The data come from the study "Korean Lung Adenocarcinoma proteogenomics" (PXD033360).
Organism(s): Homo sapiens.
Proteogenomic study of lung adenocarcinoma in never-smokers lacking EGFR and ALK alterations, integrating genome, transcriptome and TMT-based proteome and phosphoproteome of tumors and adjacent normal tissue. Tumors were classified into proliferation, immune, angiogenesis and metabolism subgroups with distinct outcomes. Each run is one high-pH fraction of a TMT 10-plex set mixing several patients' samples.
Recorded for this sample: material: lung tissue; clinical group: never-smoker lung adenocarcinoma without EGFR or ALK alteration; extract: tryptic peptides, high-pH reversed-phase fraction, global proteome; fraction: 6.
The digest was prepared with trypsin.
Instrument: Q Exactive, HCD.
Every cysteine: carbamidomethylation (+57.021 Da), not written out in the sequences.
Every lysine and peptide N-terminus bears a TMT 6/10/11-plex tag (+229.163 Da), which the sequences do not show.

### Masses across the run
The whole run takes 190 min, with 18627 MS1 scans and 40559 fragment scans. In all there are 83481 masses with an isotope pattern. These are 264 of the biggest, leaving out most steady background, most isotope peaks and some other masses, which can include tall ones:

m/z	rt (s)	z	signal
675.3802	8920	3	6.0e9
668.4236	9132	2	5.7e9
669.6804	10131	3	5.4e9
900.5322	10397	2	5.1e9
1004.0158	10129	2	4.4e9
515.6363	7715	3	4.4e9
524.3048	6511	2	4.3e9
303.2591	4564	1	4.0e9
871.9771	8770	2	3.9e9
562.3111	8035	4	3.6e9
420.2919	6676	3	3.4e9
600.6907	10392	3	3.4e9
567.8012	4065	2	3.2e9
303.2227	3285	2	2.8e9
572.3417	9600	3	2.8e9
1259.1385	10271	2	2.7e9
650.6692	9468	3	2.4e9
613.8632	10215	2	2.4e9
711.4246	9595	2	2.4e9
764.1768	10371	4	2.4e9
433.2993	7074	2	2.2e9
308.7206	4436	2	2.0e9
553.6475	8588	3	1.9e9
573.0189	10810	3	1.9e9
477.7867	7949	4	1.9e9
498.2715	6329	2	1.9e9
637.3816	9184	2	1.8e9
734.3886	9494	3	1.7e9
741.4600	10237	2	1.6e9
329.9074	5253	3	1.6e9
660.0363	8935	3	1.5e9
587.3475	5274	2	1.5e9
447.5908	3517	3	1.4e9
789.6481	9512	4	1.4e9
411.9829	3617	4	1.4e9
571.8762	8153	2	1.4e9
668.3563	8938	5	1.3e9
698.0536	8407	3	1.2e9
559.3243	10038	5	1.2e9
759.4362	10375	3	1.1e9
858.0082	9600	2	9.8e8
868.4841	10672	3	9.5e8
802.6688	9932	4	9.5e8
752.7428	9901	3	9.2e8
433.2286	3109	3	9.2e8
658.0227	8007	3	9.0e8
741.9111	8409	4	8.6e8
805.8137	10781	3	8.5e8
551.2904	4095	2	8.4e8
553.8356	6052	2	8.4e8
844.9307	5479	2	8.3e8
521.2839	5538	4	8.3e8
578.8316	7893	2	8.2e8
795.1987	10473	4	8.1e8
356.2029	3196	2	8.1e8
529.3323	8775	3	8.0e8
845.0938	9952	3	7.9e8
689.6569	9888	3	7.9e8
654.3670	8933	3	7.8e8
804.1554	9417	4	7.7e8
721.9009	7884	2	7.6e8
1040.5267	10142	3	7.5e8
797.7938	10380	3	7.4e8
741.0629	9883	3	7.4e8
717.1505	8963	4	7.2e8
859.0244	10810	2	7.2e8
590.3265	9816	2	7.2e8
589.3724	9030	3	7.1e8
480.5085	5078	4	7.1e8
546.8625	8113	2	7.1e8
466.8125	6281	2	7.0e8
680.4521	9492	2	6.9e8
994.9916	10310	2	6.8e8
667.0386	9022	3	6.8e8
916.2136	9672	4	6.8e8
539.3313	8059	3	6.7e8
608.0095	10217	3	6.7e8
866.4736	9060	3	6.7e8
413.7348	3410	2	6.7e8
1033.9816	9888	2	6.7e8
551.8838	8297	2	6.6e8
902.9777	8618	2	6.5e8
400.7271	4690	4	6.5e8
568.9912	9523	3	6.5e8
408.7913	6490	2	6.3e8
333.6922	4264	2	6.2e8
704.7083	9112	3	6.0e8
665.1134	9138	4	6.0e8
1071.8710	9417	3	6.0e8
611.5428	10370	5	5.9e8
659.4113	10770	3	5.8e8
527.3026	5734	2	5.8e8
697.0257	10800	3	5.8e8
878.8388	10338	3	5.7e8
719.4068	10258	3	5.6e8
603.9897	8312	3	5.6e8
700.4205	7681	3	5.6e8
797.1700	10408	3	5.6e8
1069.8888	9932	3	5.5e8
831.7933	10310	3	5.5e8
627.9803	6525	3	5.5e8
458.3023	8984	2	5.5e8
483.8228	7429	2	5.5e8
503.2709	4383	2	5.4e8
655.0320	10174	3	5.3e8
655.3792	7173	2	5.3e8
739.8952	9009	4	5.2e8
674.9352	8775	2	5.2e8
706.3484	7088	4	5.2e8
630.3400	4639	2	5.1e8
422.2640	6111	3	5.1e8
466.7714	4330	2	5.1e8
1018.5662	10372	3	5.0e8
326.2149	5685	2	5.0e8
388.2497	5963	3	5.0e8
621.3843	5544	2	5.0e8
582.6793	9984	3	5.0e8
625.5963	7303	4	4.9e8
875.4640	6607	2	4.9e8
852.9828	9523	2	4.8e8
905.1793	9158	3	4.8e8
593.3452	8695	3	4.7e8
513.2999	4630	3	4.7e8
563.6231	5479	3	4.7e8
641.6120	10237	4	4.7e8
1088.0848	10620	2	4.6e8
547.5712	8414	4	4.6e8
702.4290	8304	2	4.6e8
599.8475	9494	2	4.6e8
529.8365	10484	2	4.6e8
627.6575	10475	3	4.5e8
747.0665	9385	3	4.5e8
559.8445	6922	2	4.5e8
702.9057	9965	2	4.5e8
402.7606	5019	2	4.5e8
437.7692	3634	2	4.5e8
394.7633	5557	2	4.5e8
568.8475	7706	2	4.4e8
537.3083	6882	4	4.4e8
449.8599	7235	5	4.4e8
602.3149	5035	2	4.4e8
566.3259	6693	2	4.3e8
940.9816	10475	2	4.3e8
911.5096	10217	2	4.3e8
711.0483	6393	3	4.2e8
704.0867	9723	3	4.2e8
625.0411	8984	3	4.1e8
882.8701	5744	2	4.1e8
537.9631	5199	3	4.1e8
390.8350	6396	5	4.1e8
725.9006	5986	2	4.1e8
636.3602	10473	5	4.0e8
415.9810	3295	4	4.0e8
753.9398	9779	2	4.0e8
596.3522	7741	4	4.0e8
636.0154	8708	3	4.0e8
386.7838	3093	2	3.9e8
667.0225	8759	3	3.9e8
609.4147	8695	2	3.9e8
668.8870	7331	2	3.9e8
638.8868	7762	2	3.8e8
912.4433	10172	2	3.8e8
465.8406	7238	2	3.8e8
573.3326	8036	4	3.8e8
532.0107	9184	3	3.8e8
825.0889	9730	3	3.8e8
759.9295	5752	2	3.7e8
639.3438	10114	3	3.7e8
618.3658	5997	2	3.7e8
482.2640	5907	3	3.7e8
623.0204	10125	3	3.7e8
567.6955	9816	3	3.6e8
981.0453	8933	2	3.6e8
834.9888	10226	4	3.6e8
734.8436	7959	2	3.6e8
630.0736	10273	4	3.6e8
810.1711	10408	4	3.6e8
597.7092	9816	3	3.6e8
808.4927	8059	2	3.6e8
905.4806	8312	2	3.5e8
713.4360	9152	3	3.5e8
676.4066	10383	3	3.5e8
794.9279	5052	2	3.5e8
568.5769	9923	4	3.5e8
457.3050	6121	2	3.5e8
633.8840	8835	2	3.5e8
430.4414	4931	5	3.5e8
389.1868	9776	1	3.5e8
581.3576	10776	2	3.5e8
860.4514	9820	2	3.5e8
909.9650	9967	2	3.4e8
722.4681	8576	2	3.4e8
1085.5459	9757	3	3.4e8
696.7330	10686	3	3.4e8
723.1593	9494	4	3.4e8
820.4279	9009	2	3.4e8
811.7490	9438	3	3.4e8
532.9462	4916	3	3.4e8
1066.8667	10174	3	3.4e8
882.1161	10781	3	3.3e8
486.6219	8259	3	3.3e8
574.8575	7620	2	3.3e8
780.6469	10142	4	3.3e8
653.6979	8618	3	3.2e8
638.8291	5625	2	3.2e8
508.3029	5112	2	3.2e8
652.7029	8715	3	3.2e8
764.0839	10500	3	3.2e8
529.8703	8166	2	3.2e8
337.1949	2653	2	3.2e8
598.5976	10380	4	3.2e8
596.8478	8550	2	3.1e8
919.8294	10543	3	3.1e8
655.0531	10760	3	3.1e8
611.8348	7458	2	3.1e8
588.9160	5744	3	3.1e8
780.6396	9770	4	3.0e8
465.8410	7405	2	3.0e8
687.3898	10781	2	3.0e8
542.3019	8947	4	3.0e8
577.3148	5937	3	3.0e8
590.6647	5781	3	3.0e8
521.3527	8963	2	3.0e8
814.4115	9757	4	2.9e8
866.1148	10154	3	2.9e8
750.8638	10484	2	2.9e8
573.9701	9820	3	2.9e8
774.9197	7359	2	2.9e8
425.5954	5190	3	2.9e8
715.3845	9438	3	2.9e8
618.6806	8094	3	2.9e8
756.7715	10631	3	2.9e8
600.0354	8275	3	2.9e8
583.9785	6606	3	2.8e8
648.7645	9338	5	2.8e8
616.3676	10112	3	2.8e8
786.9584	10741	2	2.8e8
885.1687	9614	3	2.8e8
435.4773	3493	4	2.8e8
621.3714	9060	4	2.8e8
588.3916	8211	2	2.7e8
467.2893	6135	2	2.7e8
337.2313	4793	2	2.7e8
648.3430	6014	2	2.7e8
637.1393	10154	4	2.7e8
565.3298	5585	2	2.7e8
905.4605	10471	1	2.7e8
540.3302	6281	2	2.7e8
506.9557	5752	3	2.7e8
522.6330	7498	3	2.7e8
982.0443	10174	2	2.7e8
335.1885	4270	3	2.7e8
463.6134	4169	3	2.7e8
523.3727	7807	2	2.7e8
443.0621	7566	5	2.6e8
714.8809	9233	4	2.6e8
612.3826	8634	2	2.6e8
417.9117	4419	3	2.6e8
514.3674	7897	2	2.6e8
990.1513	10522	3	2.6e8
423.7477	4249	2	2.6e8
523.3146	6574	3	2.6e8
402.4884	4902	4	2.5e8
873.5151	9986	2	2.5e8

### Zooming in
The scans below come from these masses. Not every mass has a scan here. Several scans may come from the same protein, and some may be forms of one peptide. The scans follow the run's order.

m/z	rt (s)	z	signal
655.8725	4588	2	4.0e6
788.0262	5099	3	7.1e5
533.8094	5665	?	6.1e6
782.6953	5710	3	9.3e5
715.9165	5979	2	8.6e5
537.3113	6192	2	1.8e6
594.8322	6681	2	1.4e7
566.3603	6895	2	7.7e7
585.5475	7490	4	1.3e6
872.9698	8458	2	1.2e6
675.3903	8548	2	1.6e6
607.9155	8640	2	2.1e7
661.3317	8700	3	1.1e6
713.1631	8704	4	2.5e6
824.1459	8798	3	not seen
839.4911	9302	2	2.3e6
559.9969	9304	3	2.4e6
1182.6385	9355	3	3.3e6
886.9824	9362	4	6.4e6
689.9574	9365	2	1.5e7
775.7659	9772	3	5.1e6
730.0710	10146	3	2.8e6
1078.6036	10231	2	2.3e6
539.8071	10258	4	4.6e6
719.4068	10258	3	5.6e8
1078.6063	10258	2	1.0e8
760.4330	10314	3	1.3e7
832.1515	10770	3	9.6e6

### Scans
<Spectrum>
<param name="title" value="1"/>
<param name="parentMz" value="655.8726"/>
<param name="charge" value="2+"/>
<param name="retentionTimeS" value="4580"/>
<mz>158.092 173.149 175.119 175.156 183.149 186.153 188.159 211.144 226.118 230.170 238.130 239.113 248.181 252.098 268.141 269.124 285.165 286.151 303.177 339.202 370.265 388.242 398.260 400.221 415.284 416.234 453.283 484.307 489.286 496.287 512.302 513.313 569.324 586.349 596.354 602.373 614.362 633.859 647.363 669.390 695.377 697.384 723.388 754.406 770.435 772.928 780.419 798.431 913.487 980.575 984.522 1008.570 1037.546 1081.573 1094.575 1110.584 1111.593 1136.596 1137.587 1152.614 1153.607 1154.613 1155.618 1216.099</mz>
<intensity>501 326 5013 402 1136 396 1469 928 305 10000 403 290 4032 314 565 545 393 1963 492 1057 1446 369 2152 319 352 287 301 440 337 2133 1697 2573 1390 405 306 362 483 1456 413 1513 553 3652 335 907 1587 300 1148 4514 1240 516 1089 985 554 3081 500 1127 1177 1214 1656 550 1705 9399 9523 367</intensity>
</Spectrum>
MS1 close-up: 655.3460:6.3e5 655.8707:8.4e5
Putative peptide: PANGQTPIQR
Probability: 99%
Source protein: Fibronectin (FN1, P02751)
Identified fragments: 175.12 = y1, 303.18 = y2, 513.31 = y4, 614.36 = y5, 400.22 = y7^2, 913.49 = y8, 984.52 = y9, 398.26 = b2, 512.30 = b3, 569.32 = b4, 697.38 = b5, 798.43 = b6, 1008.57 = b8, 158.09 = y1-17, 285.17 = y2-18, 286.15 = y2-17, 496.29 = y4-17, 596.35 = y5-18, 780.42 = b6-18, 370.27 = a2, 484.31 = a3, 669.39 = a5, 770.44 = a6, 980.58 = a8, 647.36 = parent-17^2, 339.20 = internal PIQ, 230.17 = whole tag

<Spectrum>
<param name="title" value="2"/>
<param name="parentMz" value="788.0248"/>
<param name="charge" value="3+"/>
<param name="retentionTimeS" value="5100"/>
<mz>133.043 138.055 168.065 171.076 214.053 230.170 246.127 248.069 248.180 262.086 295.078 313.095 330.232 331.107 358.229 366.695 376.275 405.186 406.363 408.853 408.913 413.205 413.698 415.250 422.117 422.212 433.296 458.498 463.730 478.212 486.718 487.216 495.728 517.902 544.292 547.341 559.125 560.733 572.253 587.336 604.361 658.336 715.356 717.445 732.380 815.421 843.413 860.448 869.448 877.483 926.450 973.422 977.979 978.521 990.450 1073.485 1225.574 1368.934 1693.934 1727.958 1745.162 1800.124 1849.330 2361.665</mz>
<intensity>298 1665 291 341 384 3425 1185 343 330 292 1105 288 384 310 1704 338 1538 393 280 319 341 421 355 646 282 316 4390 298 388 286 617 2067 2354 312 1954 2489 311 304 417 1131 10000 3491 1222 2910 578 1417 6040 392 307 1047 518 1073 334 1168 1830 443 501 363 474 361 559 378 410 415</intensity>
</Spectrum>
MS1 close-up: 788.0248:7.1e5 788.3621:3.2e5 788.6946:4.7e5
Putative peptide: QGENGQM(+15.99)M(+15.99)SCTCLGNGK
Probability: 99%
Source protein: Fibronectin (FN1, P02751)
Identified fragments: 376.28 = y1, 433.30 = y2, 547.34 = y3, 604.36 = y4, 717.45 = y5, 877.48 = y6, 978.52 = y7, 1225.57 = y9, 358.23 = b1, 415.25 = b2, 544.29 = b3, 658.34 = b4, 715.36 = b5, 843.41 = b6, 990.45 = b7, 587.34 = y4-17, 860.45 = y6-17, 926.45 = b7-64, 973.42 = b7-17, 1073.49 = b8-64, 330.23 = a1, 815.42 = a6, 248.07 = internal SC, 262.09 = internal CT, 295.08 = internal M(+15.99)M(+15.99), 422.12 = internal CTC, 133.04 = C(cam) immonium, 230.17 = whole tag

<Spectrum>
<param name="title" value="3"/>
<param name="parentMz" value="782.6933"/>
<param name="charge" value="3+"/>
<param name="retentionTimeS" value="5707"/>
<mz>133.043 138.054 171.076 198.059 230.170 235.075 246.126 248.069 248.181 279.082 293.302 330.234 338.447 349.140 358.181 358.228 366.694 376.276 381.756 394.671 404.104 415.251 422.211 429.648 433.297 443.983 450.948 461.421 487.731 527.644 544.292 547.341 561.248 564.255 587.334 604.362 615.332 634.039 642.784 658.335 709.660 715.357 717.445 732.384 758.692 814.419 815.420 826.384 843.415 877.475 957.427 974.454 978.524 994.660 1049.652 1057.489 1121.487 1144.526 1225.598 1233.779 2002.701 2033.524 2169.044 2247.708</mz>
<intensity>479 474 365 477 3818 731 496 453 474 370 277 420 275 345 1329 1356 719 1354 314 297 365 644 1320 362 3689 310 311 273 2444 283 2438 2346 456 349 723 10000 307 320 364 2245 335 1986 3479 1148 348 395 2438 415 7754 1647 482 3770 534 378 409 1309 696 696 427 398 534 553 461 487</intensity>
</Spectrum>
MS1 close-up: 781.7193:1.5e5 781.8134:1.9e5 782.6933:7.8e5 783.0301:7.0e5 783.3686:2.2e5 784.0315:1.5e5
Against scan 2, this peptide measures about 15.99 Da lighter. Shared peaks include that scan's b6, y1, y2, y3, y4, y5, y6 and y7. Shifted by that mass: scan 2's b7 to 974.45.
Putative peptide: QGENGQMM(+15.99)SCTCLGNGK
Probability: 99%
Source protein: Fibronectin (FN1, P02751)
Identified fragments: 376.28 = y1, 433.30 = y2, 547.34 = y3, 604.36 = y4, 717.45 = y5, 877.48 = y6, 978.52 = y7, 358.23 = b1, 415.25 = b2, 544.29 = b3, 658.34 = b4, 715.36 = b5, 843.42 = b6, 974.45 = b7, 1121.49 = b8, 587.33 = y4-17, 826.38 = b6-17, 957.43 = b7-17, 1057.49 = b8-64, 1144.53 = b9-64, 330.23 = a1, 815.42 = a6, 235.08 = internal M(+15.99)S, 248.07 = internal SC, 279.08 = internal MM(+15.99), 133.04 = C(cam) immonium, 230.17 = whole tag

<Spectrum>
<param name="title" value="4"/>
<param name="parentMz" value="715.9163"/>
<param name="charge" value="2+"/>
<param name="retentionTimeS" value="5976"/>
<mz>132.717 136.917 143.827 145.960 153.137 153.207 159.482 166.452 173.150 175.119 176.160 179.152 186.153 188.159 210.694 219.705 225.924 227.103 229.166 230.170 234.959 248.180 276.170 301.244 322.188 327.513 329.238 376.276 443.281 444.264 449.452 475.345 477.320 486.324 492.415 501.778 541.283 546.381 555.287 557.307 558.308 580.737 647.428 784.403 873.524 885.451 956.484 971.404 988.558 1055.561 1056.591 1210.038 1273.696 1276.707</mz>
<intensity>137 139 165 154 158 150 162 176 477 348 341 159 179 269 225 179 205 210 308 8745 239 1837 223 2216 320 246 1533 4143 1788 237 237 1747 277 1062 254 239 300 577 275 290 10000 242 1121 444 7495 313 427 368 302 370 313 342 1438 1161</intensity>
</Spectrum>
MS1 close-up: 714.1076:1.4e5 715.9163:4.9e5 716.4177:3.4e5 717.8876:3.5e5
Putative peptide: VNDPETAVK
Probability: 99%
Source protein: Acyl-CoA dehydrogenase family member 10 (ACAD10, Q6JQN1)
Identified fragments: 376.28 = y1, 475.35 = y2, 546.38 = y3, 647.43 = y4, 873.52 = y6, 988.56 = y7, 329.24 = b1, 443.28 = b2, 558.31 = b3, 784.40 = b5, 885.45 = b6, 956.48 = b7, 1055.56 = b8, 541.28 = b3-17, 301.24 = a1, 227.10 = internal PE, 230.17 = whole tag

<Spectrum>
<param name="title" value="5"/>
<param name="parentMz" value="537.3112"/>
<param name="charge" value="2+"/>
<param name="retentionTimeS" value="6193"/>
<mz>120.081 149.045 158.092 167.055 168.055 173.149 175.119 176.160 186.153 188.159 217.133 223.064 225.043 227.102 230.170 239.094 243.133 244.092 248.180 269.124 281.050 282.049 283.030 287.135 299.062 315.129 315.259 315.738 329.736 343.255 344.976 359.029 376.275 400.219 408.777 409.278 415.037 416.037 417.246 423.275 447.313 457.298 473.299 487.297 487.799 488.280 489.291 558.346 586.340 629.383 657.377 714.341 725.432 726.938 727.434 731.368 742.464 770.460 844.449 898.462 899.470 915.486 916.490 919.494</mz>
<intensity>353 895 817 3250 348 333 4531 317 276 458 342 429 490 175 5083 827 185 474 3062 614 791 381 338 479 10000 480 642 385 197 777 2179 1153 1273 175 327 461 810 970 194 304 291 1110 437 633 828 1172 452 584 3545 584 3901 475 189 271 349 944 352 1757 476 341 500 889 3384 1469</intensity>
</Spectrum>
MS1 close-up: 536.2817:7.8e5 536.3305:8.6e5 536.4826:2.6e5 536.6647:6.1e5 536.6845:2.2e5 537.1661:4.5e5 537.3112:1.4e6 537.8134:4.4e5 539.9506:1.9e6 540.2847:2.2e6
Putative peptide: LNEALER
Probability: 99%
Source protein: N-acyl-phosphatidylethanolamine-hydrolyzing phospholipase D (NAPEPLD, Q6IQ20)
Identified fragments: 175.12 = y1, 417.25 = y3, 488.28 = y4, 731.37 = y6, 343.26 = b1, 457.30 = b2, 586.34 = b3, 657.38 = b4, 770.46 = b5, 158.09 = y1-17, 287.14 = y2-17, 400.22 = y3-17, 714.34 = y6-17, 315.26 = a1, 558.35 = a3, 629.38 = a4, 742.46 = a5, 315.13 = internal NEA, 230.17 = whole tag

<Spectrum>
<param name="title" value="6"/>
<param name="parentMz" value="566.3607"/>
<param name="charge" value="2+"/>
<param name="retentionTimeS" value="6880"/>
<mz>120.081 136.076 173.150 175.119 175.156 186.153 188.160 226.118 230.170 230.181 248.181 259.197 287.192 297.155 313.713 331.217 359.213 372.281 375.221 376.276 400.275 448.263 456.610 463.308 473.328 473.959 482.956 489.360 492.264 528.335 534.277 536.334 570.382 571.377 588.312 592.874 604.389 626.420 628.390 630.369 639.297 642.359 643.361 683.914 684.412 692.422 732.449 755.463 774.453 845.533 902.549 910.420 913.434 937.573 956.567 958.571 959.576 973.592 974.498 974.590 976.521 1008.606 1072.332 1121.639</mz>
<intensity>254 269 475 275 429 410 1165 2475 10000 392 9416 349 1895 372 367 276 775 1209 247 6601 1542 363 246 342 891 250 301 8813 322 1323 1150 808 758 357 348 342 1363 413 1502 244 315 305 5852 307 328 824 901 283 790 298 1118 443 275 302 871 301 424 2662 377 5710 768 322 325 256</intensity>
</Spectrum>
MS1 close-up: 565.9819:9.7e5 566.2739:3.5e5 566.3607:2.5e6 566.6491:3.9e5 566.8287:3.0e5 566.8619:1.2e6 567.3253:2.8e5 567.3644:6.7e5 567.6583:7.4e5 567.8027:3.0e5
Putative peptide: GGALDIK
Probability: 75%
Competing matches: none of these, probability 25%
Source protein: Glutamate receptor ionotropic, delta-2 (GRID2, O43424), if the peptide is right
Identified fragments: 376.28 = y1, 489.36 = y2, 604.39 = y3, 845.53 = y6, 287.19 = b1, 528.34 = b4, 643.36 = b5, 259.20 = a1, 230.17 = whole tag

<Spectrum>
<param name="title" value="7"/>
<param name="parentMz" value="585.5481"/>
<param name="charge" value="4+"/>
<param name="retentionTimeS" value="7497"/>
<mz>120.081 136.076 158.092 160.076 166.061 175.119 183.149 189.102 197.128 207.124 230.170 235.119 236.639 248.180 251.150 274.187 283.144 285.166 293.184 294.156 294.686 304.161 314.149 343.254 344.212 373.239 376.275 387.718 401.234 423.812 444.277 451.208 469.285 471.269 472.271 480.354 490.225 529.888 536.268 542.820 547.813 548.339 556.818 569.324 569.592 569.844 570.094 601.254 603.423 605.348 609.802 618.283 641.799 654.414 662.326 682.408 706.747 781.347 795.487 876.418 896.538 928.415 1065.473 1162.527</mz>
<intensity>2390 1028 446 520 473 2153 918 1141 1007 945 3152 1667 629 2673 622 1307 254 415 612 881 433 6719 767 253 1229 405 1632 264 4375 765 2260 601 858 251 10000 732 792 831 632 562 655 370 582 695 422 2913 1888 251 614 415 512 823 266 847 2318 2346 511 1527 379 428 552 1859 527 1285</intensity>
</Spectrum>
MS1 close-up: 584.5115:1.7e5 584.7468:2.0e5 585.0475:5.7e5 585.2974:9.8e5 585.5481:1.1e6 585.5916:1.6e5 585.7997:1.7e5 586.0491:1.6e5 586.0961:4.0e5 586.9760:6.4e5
Putative peptide: NGAPIIM(+15.99)SFPHFYQADER with an M+1 precursor
Probability: 90%
Source protein: Lysosome membrane protein 2 (SCARB2, Q14108)
Identified fragments: 175.12 = y1, 304.16 = y2, 490.23 = y4, 618.28 = y5, 781.35 = y6, 928.42 = y7, 1065.47 = y8, 1162.53 = y9, 344.21 = b1, 401.23 = b2, 472.27 = b3, 569.32 = b4, 682.41 = b5, 795.49 = b6, 158.09 = y1-17, 601.25 = y5-17, 876.42 = y14-18^2, 373.24 = a2, 444.28 = a3, 654.41 = a5, 207.12 = internal PH-28, 235.12 = internal PH, 120.08 = F immonium, 136.08 = Y immonium, 230.17 = whole tag

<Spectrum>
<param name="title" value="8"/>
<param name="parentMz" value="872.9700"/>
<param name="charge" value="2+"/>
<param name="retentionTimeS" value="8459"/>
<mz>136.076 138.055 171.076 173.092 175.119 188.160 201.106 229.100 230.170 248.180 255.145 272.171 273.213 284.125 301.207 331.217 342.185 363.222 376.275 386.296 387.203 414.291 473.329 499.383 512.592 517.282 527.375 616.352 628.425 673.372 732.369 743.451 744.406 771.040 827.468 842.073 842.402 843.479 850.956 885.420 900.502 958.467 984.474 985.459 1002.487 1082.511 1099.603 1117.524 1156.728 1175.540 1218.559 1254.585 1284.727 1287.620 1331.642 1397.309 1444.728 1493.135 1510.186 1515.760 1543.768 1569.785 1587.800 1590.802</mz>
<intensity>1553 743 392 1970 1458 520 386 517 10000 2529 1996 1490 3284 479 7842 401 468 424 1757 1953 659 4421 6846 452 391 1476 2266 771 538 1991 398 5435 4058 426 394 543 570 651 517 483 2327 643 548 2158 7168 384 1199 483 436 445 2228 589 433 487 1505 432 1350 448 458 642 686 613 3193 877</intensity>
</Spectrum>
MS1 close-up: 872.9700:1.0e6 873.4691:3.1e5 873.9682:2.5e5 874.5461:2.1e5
Putative peptide: AILTDQPMICTPR
Probability: 99%
Source protein: Retinol dehydrogenase 10 (RDH10, Q8IZV5)
Identified fragments: 175.12 = y1, 272.17 = y2, 1002.49 = y8, 1218.56 = y10, 1331.64 = y11, 1444.73 = y12, 301.21 = b1, 414.29 = b2, 527.38 = b3, 628.43 = b4, 743.45 = b5, 1099.60 = b8, 255.15 = y2-17, 984.47 = y8-18, 985.46 = y8-17, 273.21 = a1, 386.30 = a2, 499.38 = a3, 201.11 = internal PM-28, 229.10 = internal PM, 342.19 = internal PMI, 230.17 = whole tag

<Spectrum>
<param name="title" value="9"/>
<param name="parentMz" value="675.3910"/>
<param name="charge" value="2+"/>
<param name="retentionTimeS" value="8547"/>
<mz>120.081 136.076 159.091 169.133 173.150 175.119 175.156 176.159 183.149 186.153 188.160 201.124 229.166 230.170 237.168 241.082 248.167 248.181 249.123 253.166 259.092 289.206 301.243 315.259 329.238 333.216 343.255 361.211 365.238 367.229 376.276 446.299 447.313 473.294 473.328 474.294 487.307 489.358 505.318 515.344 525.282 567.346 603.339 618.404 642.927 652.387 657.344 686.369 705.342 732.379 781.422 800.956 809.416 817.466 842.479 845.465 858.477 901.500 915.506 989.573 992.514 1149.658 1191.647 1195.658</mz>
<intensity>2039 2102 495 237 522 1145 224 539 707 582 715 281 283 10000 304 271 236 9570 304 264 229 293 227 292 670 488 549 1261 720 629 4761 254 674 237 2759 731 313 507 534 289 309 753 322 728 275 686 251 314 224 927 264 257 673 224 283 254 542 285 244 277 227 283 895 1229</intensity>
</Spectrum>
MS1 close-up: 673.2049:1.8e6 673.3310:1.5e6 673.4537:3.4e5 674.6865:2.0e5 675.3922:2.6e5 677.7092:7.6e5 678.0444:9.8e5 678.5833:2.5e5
Putative peptide: MELEIEK
Probability: 70%
Competing matches: MLEEIEK, probability 20%
Two adjacent residues could be the other way round.
Source protein: Protein hinderin (KIAA1328, Q86T90), if the peptide is right
Identified fragments, taking the likeliest candidate: 376.28 = y1, 505.32 = y2, 618.40 = y3, 989.57 = y6, 361.21 = b1, 603.34 = b3, 732.38 = b4, 845.47 = b5, 487.31 = y2-18, 333.22 = a1, 817.47 = a5, 230.17 = whole tag

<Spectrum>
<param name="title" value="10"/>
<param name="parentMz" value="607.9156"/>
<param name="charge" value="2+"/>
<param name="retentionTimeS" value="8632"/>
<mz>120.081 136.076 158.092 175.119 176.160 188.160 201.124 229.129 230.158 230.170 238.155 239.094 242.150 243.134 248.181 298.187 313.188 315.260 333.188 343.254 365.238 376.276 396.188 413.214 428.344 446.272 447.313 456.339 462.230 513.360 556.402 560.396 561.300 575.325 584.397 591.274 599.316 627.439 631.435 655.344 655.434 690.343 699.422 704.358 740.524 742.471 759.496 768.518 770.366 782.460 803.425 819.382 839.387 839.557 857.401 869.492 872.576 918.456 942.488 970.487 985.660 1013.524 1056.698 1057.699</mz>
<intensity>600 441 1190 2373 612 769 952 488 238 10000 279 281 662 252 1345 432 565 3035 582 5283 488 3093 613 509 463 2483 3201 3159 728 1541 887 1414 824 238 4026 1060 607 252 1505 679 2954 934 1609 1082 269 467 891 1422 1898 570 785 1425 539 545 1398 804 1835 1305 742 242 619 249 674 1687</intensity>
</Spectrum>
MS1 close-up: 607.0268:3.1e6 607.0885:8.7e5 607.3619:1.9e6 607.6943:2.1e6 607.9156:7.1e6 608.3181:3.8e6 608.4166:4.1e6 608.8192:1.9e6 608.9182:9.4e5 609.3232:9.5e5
Putative peptide: LLQAIAK
Probability: 99%
Source protein: Solute carrier family 12 member 6 (SLC12A6, Q9UHW9) (or a close relative)
Identified fragments: 376.28 = y1, 447.31 = y2, 560.40 = y3, 631.44 = y4, 759.50 = y5, 872.58 = y6, 343.25 = b1, 456.34 = b2, 584.40 = b3, 655.43 = b4, 768.52 = b5, 839.56 = b6, 742.47 = y5-17, 315.26 = a1, 428.34 = a2, 556.40 = a3, 627.44 = a4, 740.52 = a5, 242.15 = internal LQ, 313.19 = internal LQA, 230.17 = whole tag

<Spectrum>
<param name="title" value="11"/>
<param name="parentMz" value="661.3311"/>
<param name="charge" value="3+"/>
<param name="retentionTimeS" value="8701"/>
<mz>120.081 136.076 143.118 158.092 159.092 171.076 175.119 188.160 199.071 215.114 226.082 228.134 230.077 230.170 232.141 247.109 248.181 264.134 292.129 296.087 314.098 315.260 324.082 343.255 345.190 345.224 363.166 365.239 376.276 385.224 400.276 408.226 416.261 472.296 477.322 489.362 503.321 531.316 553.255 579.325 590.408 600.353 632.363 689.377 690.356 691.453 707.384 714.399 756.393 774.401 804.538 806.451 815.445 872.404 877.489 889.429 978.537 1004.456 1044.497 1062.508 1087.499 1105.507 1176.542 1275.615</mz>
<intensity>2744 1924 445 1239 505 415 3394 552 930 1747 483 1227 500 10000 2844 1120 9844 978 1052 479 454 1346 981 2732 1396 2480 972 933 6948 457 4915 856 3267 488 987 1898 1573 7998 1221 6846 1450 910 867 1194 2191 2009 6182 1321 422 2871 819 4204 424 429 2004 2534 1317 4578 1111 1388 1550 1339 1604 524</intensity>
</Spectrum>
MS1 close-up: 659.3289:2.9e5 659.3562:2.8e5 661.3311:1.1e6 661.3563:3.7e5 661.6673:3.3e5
Putative peptide: LGMENDDTAVQYAIGR
Probability: 99%
Source protein: Cleavage stimulation factor subunit 1 (CSTF1, Q05048)
Identified fragments: 175.12 = y1, 232.14 = y2, 345.22 = y3, 416.26 = y4, 579.33 = y5, 707.38 = y6, 806.45 = y7, 877.49 = y8, 978.54 = y9, 343.26 = b1, 400.28 = b2, 531.32 = b3, 774.40 = b5, 889.43 = b6, 1004.46 = b7, 1105.51 = b8, 1176.54 = b9, 1275.62 = b10, 158.09 = y1-17, 215.11 = y2-17, 690.36 = y6-17, 756.39 = b5-18, 872.40 = b6-17, 1087.50 = b8-18, 315.26 = a1, 503.32 = a3, 228.13 = internal VQ, 230.08 = internal ND, 264.13 = internal QY-28, 292.13 = internal QY, 363.17 = internal QYA, 136.08 = Y immonium, 230.17 = whole tag

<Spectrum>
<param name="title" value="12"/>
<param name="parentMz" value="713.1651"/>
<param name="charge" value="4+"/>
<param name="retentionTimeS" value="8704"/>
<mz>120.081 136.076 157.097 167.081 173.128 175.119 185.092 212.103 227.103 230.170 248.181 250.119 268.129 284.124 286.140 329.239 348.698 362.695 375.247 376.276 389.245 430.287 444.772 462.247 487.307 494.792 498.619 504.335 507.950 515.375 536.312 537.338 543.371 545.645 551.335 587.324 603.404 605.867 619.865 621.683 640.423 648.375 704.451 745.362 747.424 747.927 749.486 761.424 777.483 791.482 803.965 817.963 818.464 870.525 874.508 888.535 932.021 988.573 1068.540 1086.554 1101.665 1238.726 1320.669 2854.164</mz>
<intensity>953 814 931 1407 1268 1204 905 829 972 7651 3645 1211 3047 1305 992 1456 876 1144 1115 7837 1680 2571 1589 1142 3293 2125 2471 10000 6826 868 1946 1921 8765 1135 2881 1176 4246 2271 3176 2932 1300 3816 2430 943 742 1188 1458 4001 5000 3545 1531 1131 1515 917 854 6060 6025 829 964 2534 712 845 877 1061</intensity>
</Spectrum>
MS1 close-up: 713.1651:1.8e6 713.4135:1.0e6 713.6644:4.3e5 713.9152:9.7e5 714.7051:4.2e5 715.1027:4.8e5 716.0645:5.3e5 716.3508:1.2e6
Putative peptide: VTLPHPNLHGPEILDVPSTVQK
Probability: 99%
Source protein: Fibronectin (FN1, P02751)
Identified fragments: 376.28 = y1, 504.34 = y2, 603.40 = y3, 704.45 = y4, 791.48 = y5, 888.54 = y6, 444.77 = y6^2, 329.24 = b1, 430.29 = b2, 543.37 = b3, 640.42 = b4, 777.48 = b5, 389.25 = b5^2, 988.57 = b7, 494.79 = b7^2, 1101.67 = b8, 551.34 = b8^2, 1238.73 = b9, 619.87 = b9^2, 648.38 = b10^2, 761.42 = b12^2, 507.95 = b12^3, 817.96 = b13^2, 545.65 = b13^3, 874.51 = b14^2, 932.02 = b15^2, 621.68 = b15^3, 487.31 = y2-17, 870.53 = y6-18, 515.38 = a3, 749.49 = a5, 157.10 = internal PS-28, 167.08 = internal PS-18, 185.09 = internal PS, 212.10 = internal PN, 227.10 = internal PE, 268.13 = internal PST-18, 284.12 = internal GPE, 286.14 = internal PST, 462.25 = internal HPNL, 230.17 = whole tag, 818.46 = b13^2 isotope

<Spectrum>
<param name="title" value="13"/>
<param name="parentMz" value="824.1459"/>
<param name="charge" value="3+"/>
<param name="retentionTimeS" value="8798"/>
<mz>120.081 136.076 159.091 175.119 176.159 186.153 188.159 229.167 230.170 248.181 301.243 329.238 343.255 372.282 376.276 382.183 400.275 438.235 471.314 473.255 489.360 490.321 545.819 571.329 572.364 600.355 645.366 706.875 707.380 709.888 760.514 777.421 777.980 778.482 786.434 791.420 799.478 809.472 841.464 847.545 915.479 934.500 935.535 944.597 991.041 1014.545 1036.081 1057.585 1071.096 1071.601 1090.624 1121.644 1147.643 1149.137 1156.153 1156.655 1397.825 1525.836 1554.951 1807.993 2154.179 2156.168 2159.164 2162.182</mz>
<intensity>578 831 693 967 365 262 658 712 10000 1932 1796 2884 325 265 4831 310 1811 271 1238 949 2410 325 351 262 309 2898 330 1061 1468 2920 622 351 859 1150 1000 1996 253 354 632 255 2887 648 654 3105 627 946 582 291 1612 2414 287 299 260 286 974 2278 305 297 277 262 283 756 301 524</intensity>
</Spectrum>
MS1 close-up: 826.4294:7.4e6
Putative peptide: VAAEWEVQNRIPSGTILK with an M+1 precursor
Probability: 99%
Source protein: Acyl-CoA dehydrogenase family member 10 (ACAD10, Q6JQN1)
Identified fragments: 376.28 = y1, 489.36 = y2, 760.51 = y5, 847.55 = y6, 944.60 = y7, 1554.95 = y12, 777.98 = y12^2, 935.54 = y14^2, 1071.10 = y17^2, 329.24 = b1, 400.28 = b2, 471.31 = b3, 600.36 = b4, 786.43 = b5, 915.48 = b6, 1014.55 = b7, 706.88 = b10^2, 1525.84 = b11, 934.50 = b15^2, 991.04 = b16^2, 301.24 = a1, 372.28 = a2, 572.36 = a4, 159.09 = W immonium, 230.17 = whole tag, 707.38 = b10^2 isotope, 778.48 = y12^2 isotope, 1071.60 = y17^2 isotope

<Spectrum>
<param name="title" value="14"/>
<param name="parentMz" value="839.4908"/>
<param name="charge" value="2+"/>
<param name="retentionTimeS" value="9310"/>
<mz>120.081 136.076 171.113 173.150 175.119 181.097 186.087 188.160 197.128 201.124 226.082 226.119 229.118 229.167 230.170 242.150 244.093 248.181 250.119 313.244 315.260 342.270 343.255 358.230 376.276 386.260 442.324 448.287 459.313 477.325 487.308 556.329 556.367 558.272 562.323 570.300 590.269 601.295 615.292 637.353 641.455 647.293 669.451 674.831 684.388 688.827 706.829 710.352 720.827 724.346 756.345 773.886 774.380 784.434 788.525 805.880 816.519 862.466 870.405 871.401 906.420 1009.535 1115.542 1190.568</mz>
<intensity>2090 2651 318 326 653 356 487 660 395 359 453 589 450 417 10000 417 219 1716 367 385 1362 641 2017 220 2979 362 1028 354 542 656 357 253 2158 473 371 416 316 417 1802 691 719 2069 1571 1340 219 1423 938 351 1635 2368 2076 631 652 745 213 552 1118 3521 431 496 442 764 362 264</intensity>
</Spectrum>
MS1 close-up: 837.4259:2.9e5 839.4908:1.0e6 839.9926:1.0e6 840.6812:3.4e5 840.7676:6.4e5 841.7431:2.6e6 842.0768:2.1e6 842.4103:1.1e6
Putative peptide: IVNLFPQCTK
Probability: 99%
Source protein: Secernin-3 (SCRN3, Q0VDG4)
Identified fragments: 376.28 = y1, 477.33 = y2, 637.35 = y3, 862.47 = y5, 1009.54 = y6, 343.26 = b1, 442.32 = b2, 556.37 = b3, 669.45 = b4, 816.52 = b5, 459.31 = y2-18, 315.26 = a1, 641.46 = a4, 788.53 = a5, 120.08 = F immonium, 230.17 = whole tag

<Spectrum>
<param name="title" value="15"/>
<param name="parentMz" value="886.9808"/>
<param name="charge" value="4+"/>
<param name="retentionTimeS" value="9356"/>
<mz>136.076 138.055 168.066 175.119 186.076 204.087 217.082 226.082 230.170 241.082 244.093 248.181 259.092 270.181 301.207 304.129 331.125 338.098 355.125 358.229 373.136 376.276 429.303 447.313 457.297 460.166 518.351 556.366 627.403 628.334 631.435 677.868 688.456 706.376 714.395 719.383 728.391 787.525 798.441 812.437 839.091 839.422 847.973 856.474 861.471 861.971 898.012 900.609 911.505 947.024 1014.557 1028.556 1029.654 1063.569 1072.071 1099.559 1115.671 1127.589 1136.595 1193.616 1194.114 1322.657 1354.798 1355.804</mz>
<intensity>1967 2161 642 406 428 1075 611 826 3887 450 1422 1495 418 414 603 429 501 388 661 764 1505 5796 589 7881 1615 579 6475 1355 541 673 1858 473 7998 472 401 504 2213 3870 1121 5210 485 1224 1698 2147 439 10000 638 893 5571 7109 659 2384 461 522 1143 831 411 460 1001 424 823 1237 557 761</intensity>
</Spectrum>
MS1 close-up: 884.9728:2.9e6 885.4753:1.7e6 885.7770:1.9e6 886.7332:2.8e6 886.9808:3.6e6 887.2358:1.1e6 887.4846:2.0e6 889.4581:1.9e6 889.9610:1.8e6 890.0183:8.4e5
Putative peptide: AGVVANDAGDRVTPAVVAYSEN(+0.98)EEIVGLAAK
Probability: 80%
Competing matches: AGVVANDAGDRVTPAVVAYSENEEIVGLAAK with an M+1 precursor, probability 10%
Deamidation and a 13C precursor both add about 1 Da.
Source protein: Heat shock 70 kDa protein 14 (HSPA14, Q0VDF9)
Identified fragments, taking the likeliest candidate: 376.28 = y1, 447.31 = y2, 518.35 = y3, 631.44 = y4, 688.46 = y5, 787.53 = y6, 900.61 = y7, 1029.65 = y8, 301.21 = b1, 358.23 = b2, 457.30 = b3, 556.37 = b4, 627.40 = b5, 856.47 = b7, 1099.56 = b10, 628.33 = b11^2, 677.87 = b12^2, 728.39 = b13^2, 812.44 = b15^2, 861.97 = b16^2, 911.51 = b17^2, 947.02 = b18^2, 1028.56 = b19^2, 1072.07 = b20^2, 1136.60 = b21^2, 1194.11 = b22^2, 719.38 = b13-18^2, 1127.59 = b21-18^2, 429.30 = a3, 217.08 = internal SE, 241.08 = internal EE-18, 244.09 = internal DAG, 259.09 = internal EE, 270.18 = internal VVA, 136.08 = Y immonium, 230.17 = whole tag

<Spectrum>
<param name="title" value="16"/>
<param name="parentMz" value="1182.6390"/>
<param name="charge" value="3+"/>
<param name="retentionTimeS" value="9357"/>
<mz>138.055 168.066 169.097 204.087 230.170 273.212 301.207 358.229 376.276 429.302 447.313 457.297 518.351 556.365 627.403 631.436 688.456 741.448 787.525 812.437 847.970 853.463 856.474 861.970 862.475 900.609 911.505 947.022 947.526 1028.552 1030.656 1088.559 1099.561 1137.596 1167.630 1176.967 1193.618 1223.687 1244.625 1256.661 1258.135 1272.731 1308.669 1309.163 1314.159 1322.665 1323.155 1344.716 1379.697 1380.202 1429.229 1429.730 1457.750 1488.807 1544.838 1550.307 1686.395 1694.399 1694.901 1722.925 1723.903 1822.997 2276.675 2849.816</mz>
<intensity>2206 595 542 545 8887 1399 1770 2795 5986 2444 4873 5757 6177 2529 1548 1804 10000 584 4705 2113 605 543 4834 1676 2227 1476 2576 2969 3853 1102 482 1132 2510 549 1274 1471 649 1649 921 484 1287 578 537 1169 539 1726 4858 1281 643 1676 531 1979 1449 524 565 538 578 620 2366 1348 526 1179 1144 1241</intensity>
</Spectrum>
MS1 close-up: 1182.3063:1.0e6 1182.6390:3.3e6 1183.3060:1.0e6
Putative peptide: AGVVANDAGDRVTPAVVAYSEN(+0.98)EEIVGLAAK with an M+1 precursor
Probability: 50%
Competing matches: AGVVANDAGDRVTPAVVAYSENEEIVGLAAK with an M+2 precursor, probability 40%
Deamidation and a 13C precursor both add about 1 Da.
Source protein: Heat shock 70 kDa protein 14 (HSPA14, Q0VDF9)
Identified fragments, taking the likeliest candidate: 376.28 = y1, 447.31 = y2, 518.35 = y3, 631.44 = y4, 688.46 = y5, 787.53 = y6, 900.61 = y7, 1723.90 = y14, 301.21 = b1, 358.23 = b2, 457.30 = b3, 556.37 = b4, 627.40 = b5, 741.45 = b6, 856.47 = b7, 1099.56 = b10, 812.44 = b15^2, 1722.93 = b16, 861.97 = b16^2, 911.51 = b17^2, 947.02 = b18^2, 1028.55 = b19^2, 1323.16 = b24^2, 1379.70 = b25^2, 1429.23 = b26^2, 1457.75 = b27^2, 853.46 = b16-17^2, 273.21 = a1, 429.30 = a3, 169.10 = internal PA, 230.17 = whole tag, 862.48 = b16^2 isotope, 947.53 = b18^2 isotope, 1380.20 = b25^2 isotope, 1429.73 = b26^2 isotope

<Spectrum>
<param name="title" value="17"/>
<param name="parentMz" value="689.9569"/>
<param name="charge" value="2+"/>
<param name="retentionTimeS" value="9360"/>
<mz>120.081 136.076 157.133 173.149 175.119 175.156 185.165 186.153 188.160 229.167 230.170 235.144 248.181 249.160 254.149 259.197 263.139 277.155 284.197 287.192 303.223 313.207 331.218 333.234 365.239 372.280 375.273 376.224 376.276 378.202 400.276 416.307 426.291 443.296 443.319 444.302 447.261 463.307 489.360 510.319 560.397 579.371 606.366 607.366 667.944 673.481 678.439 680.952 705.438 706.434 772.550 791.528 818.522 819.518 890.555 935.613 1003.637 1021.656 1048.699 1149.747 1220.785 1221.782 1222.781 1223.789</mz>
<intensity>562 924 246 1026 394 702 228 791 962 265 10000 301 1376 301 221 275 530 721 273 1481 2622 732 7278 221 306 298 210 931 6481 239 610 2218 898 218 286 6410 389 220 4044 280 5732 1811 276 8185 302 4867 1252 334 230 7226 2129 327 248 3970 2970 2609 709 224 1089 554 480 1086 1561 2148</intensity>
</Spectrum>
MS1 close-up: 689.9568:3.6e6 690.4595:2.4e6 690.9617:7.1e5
Putative peptide: TIYVIALK
Probability: 99%
Source protein: Fibronectin (FN1, P02751)
Identified fragments: 376.28 = y1, 489.36 = y2, 560.40 = y3, 673.48 = y4, 772.55 = y5, 935.61 = y6, 1048.70 = y7, 331.22 = b1, 444.30 = b2, 607.37 = b3, 706.43 = b4, 819.52 = b5, 890.56 = b6, 1003.64 = b7, 426.29 = b2-18, 303.22 = a1, 416.31 = a2, 579.37 = a3, 678.44 = a4, 791.53 = a5, 680.95 = parent-18^2, 235.14 = internal YV-28, 249.16 = internal IY-28, 263.14 = internal YV, 277.16 = internal IY, 284.20 = internal VIA, 376.22 = internal IYV, 447.26 = internal YVIA, 136.08 = Y immonium, 230.17 = whole tag

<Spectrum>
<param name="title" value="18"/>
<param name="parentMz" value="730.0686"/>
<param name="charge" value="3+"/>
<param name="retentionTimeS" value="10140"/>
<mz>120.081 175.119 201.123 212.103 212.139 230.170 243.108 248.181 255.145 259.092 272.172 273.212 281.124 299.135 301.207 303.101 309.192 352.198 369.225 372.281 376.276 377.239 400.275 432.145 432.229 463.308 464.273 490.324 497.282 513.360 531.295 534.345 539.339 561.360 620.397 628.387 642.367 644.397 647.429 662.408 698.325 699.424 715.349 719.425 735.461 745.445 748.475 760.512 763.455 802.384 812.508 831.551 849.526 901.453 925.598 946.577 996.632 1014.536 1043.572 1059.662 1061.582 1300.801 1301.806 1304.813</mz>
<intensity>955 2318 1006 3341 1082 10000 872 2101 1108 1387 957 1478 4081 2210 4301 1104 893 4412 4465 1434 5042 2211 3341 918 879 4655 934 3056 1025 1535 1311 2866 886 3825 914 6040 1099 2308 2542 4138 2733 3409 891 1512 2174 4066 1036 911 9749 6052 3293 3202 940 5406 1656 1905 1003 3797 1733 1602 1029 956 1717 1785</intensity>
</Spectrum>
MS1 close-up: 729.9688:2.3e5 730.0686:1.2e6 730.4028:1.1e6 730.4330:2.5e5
Putative peptide: FLATTPNSLLVSW(+31.99)QPPR
Probability: 90%
Source protein: Fibronectin (FN1, P02751)
Identified fragments: 175.12 = y1, 272.17 = y2, 369.23 = y3, 497.28 = y4, 715.35 = y5, 802.38 = y6, 901.45 = y7, 1014.54 = y8, 377.24 = b1, 490.32 = b2, 561.36 = b3, 662.41 = b4, 763.46 = b5, 1061.58 = b8, 255.15 = y2-17, 352.20 = y3-17, 698.33 = y5-17, 644.40 = b4-18, 745.45 = b5-18, 1043.57 = b8-18, 735.46 = a5, 201.12 = internal SL, 212.10 = internal PN, 281.12 = internal PNS-18, 299.14 = internal PNS, 120.08 = F immonium, 230.17 = whole tag

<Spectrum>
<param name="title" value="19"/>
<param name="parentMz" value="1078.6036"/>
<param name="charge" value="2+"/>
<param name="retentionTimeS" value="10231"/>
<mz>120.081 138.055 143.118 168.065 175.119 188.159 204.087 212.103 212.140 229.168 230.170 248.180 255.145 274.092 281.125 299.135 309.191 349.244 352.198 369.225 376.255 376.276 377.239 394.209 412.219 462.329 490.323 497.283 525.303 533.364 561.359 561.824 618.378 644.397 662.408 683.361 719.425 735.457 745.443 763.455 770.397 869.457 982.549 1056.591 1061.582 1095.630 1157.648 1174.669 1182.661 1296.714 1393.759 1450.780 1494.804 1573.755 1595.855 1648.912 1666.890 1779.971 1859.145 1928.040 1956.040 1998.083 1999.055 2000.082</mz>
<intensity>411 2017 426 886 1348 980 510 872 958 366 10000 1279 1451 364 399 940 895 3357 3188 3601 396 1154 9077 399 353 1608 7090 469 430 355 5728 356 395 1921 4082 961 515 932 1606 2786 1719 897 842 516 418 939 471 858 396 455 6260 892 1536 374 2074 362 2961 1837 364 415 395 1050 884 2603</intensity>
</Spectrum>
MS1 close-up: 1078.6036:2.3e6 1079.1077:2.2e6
Compared with scan 18, the neutral mass is about 31.99 Da lighter. The peaks in common include that scan's b2, b3, b4, b5, b8, y1, y3 and y4. Moved by the same mass: that scan's y5 to 683.36, y6 to 770.40, y7 to 869.46, y8 to 982.55.
Putative peptide: FLATTPNSLLVSWQPPR
Probability: 99%
Source protein: Fibronectin (FN1, P02751)
Identified fragments: 175.12 = y1, 369.23 = y3, 497.28 = y4, 683.36 = y5, 770.40 = y6, 869.46 = y7, 982.55 = y8, 1095.63 = y9, 1182.66 = y10, 1296.71 = y11, 1393.76 = y12, 1494.80 = y13, 1595.86 = y14, 1666.89 = y15, 1779.97 = y16, 377.24 = b1, 490.32 = b2, 561.36 = b3, 662.41 = b4, 763.46 = b5, 1061.58 = b8, 1174.67 = b9, 255.15 = y2-17, 352.20 = y3-17, 644.40 = b4-18, 745.44 = b5-18, 1157.65 = b9-17, 349.24 = a1, 462.33 = a2, 533.36 = a3, 735.46 = a5, 212.10 = internal PN, 281.13 = internal PNS-18, 299.14 = internal PNS, 412.22 = internal PNSL, 525.30 = internal PNSLL, 120.08 = F immonium, 230.17 = whole tag

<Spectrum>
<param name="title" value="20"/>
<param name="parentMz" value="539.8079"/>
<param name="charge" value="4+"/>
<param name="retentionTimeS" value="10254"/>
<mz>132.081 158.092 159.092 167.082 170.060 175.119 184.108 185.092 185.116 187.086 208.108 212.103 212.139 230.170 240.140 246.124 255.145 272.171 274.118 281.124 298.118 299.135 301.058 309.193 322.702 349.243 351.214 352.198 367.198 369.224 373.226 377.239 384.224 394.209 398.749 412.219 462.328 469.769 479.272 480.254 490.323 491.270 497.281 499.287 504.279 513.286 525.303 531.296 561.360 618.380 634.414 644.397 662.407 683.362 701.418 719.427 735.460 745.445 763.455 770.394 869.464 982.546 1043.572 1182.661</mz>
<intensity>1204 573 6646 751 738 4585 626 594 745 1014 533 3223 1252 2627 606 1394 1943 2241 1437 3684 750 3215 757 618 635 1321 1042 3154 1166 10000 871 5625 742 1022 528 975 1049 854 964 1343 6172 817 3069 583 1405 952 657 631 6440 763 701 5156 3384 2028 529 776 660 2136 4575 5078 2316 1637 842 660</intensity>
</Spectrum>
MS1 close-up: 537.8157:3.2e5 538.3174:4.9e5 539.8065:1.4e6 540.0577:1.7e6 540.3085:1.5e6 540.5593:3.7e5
The same neutral mass as scan 19, in a different charge state and at about the same time. The peaks in common include that scan's y1, y3, y4, y5, y6, y7, y8 and y10.
Putative peptide: FLATTPNSLLVSWQPPR
Probability: 99%
Source protein: Fibronectin (FN1, P02751)
Identified fragments: 175.12 = y1, 272.17 = y2, 369.22 = y3, 185.12 = y3^2, 497.28 = y4, 683.36 = y5, 770.39 = y6, 869.46 = y7, 982.55 = y8, 1182.66 = y10, 377.24 = b1, 490.32 = b2, 561.36 = b3, 662.41 = b4, 763.46 = b5, 158.09 = y1-17, 255.15 = y2-17, 351.21 = y3-18, 352.20 = y3-17, 479.27 = y4-18, 480.25 = y4-17, 644.40 = b4-18, 745.45 = b5-18, 1043.57 = b8-18, 349.24 = a1, 462.33 = a2, 634.41 = a4, 735.46 = a5, 184.11 = internal PN-28, 212.10 = internal PN, 246.12 = internal SW-28, 274.12 = internal SW, 281.12 = internal PNS-18, 299.14 = internal PNS, 412.22 = internal PNSL, 525.30 = internal PNSLL, 159.09 = W immonium, 230.17 = whole tag

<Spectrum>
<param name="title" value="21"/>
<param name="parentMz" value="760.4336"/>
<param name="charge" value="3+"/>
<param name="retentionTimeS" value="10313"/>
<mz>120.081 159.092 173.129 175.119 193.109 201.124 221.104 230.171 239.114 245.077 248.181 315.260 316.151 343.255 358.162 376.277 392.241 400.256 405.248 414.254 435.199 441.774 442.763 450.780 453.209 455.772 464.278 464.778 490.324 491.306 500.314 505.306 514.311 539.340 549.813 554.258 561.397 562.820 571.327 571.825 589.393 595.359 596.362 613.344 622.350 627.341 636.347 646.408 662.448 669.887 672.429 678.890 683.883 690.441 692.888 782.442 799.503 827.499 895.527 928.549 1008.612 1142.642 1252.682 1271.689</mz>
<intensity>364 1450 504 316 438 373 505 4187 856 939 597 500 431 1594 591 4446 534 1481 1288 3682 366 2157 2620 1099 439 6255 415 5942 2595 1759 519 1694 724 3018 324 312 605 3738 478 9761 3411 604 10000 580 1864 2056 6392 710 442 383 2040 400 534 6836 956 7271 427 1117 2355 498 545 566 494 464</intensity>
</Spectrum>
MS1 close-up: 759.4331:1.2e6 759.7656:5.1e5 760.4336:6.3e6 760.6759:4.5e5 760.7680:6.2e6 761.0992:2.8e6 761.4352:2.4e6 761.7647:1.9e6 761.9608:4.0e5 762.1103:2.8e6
Putative peptide: LFVTHTVDELLWGYK
Probability: 99%
Source protein: Lysosome membrane protein 2 (SCARB2, Q14108)
Identified fragments: 376.28 = y1, 539.34 = y2, 596.36 = y3, 782.44 = y4, 895.53 = y5, 1008.61 = y6, 1252.68 = y8, 343.26 = b1, 490.32 = b2, 589.39 = b3, 690.44 = b4, 827.50 = b5, 414.25 = b5^2, 928.55 = b6, 464.78 = b6^2, 514.31 = b7^2, 1142.64 = b8, 571.83 = b8^2, 1271.69 = b9, 636.35 = b9^2, 692.89 = b10^2, 672.43 = b4-18, 405.25 = b5-18^2, 455.77 = b6-18^2, 505.31 = b7-18^2, 562.82 = b8-18^2, 627.34 = b9-18^2, 683.88 = b10-18^2, 315.26 = a1, 561.40 = a3, 662.45 = a4, 799.50 = a5, 173.13 = internal VT-28, 201.12 = internal VT, 221.10 = internal TH-18, 239.11 = internal TH, 245.08 = internal DE, 316.15 = internal TVD, 358.16 = internal DEL, 453.21 = internal HTVD, 120.08 = F immonium, 159.09 = W immonium, 230.17 = whole tag

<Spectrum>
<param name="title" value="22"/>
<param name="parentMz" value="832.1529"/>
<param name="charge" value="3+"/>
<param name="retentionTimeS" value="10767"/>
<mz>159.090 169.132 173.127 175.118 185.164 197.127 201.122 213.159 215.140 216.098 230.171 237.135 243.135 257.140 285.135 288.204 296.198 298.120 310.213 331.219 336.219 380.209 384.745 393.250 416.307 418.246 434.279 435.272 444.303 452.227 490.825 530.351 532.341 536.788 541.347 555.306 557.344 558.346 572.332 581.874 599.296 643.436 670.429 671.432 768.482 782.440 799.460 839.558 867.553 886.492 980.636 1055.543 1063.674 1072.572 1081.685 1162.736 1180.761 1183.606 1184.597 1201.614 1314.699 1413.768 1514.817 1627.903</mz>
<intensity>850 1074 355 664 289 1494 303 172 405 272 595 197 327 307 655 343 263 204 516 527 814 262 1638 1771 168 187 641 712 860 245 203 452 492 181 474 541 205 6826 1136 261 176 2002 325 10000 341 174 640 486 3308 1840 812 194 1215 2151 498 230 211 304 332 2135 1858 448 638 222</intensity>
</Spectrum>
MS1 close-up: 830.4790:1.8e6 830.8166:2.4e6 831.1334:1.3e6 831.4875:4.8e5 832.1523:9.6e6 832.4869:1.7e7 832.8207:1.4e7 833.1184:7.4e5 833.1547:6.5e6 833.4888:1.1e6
Putative peptide: TLNIPVLTVIEWSQVHFLR
Probability: 99%
Source protein: Lysosome membrane protein 2 (SCARB2, Q14108)
Identified fragments: 175.12 = y1, 288.20 = y2, 435.27 = y3, 572.33 = y4, 799.46 = y6, 886.49 = y7, 1072.57 = y8, 536.79 = y8^2, 1201.61 = y9, 1314.70 = y10, 1413.77 = y11, 1514.82 = y12, 1627.90 = y13, 331.22 = b1, 444.30 = b2, 558.35 = b3, 671.43 = b4, 768.48 = b5, 867.55 = b6, 980.64 = b7, 1081.69 = b8, 1180.76 = b9, 418.25 = y3-17, 555.31 = y4-17, 782.44 = y6-17, 1055.54 = y8-17, 1183.61 = y9-18, 1184.60 = y9-17, 1063.67 = b8-18, 1162.74 = b9-18, 416.31 = a2, 530.35 = a3, 643.44 = a4, 839.56 = a6, 169.13 = internal PV-28, 173.13 = internal TV-28, 185.16 = internal VL-28, 197.13 = internal PV, 201.12 = internal TV, 213.16 = internal VL, 215.14 = internal LT, 216.10 = internal SQ, 237.14 = internal VH, 243.14 = internal IE, 257.14 = internal HF-28, 285.14 = internal HF, 310.21 = internal IPV, 452.23 = internal SQVH, 159.09 = W immonium, 230.17 = whole tag

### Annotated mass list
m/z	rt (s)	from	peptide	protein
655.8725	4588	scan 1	PANGQTPIQR	FN1
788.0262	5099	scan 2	QGENGQM(+15.99)M(+15.99)SCTCLGNGK	FN1
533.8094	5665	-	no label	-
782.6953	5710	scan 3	QGENGQMM(+15.99)SCTCLGNGK	FN1
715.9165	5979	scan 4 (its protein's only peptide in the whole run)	VNDPETAVK	ACAD10 (rests on one peptide)
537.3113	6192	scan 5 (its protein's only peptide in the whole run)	LNEALER	NAPEPLD (rests on one peptide)
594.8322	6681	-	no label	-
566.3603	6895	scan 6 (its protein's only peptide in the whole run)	GGALDIK (uncertain)	GRID2, if the peptide is right (rests on one peptide)
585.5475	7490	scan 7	NGAPIIM(+15.99)SFPHFYQADER with an M+1 precursor	SCARB2
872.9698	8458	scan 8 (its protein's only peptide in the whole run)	AILTDQPMICTPR	RDH10 (rests on one peptide)
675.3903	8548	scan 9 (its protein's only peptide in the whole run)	MELEIEK (uncertain)	KIAA1328, if the peptide is right (rests on one peptide)
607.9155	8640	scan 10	LLQAIAK	SLC12A6 (or a close relative)
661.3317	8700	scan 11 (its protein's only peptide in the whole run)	LGMENDDTAVQYAIGR	CSTF1 (rests on one peptide)
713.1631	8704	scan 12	VTLPHPNLHGPEILDVPSTVQK	FN1
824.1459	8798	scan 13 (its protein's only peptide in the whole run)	VAAEWEVQNRIPSGTILK with an M+1 precursor	ACAD10 (rests on one peptide)
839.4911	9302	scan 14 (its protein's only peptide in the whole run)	IVNLFPQCTK	SCRN3 (rests on one peptide)
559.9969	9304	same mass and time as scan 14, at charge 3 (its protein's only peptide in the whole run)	IVNLFPQCTK	SCRN3 (rests on one peptide)
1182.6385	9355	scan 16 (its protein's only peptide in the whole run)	AGVVANDAGDRVTPAVVAYSEN(+0.98)EEIVGLAAK with an M+1 precursor (uncertain)	HSPA14 (rests on one peptide)
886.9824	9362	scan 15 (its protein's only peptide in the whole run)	AGVVANDAGDRVTPAVVAYSEN(+0.98)EEIVGLAAK (uncertain)	HSPA14 (rests on one peptide)
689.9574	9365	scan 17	TIYVIALK	FN1
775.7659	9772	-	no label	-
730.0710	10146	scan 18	FLATTPNSLLVSW(+31.99)QPPR	FN1
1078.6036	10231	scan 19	FLATTPNSLLVSWQPPR	FN1
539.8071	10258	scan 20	FLATTPNSLLVSWQPPR	FN1
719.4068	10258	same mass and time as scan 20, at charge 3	FLATTPNSLLVSWQPPR	FN1
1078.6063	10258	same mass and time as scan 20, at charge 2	FLATTPNSLLVSWQPPR	FN1
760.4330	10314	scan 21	LFVTHTVDELLWGYK	SCARB2
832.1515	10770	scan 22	TLNIPVLTVIEWSQVHFLR	SCARB2

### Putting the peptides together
- Scans 1, 2, 3, 12, 17, 18, 19 and 20: 5 peptides of Fibronectin (FN1, P02751). These scans cover residues 1941-1950, 2002-2018, 2061-2068, 2089-2110 and 2358-2374 of its 2477 residues.
- Scans 4 and 13: 2 peptides of Acyl-CoA dehydrogenase family member 10 (ACAD10, Q6JQN1). These scans cover residues 60-77 and 231-239 of its 1059 residues.
- Scans 7, 21 and 22: 3 peptides of Lysosome membrane protein 2 (SCARB2, Q14108). These scans cover residues 135-153, 167-181 and 331-348 of its 478 residues.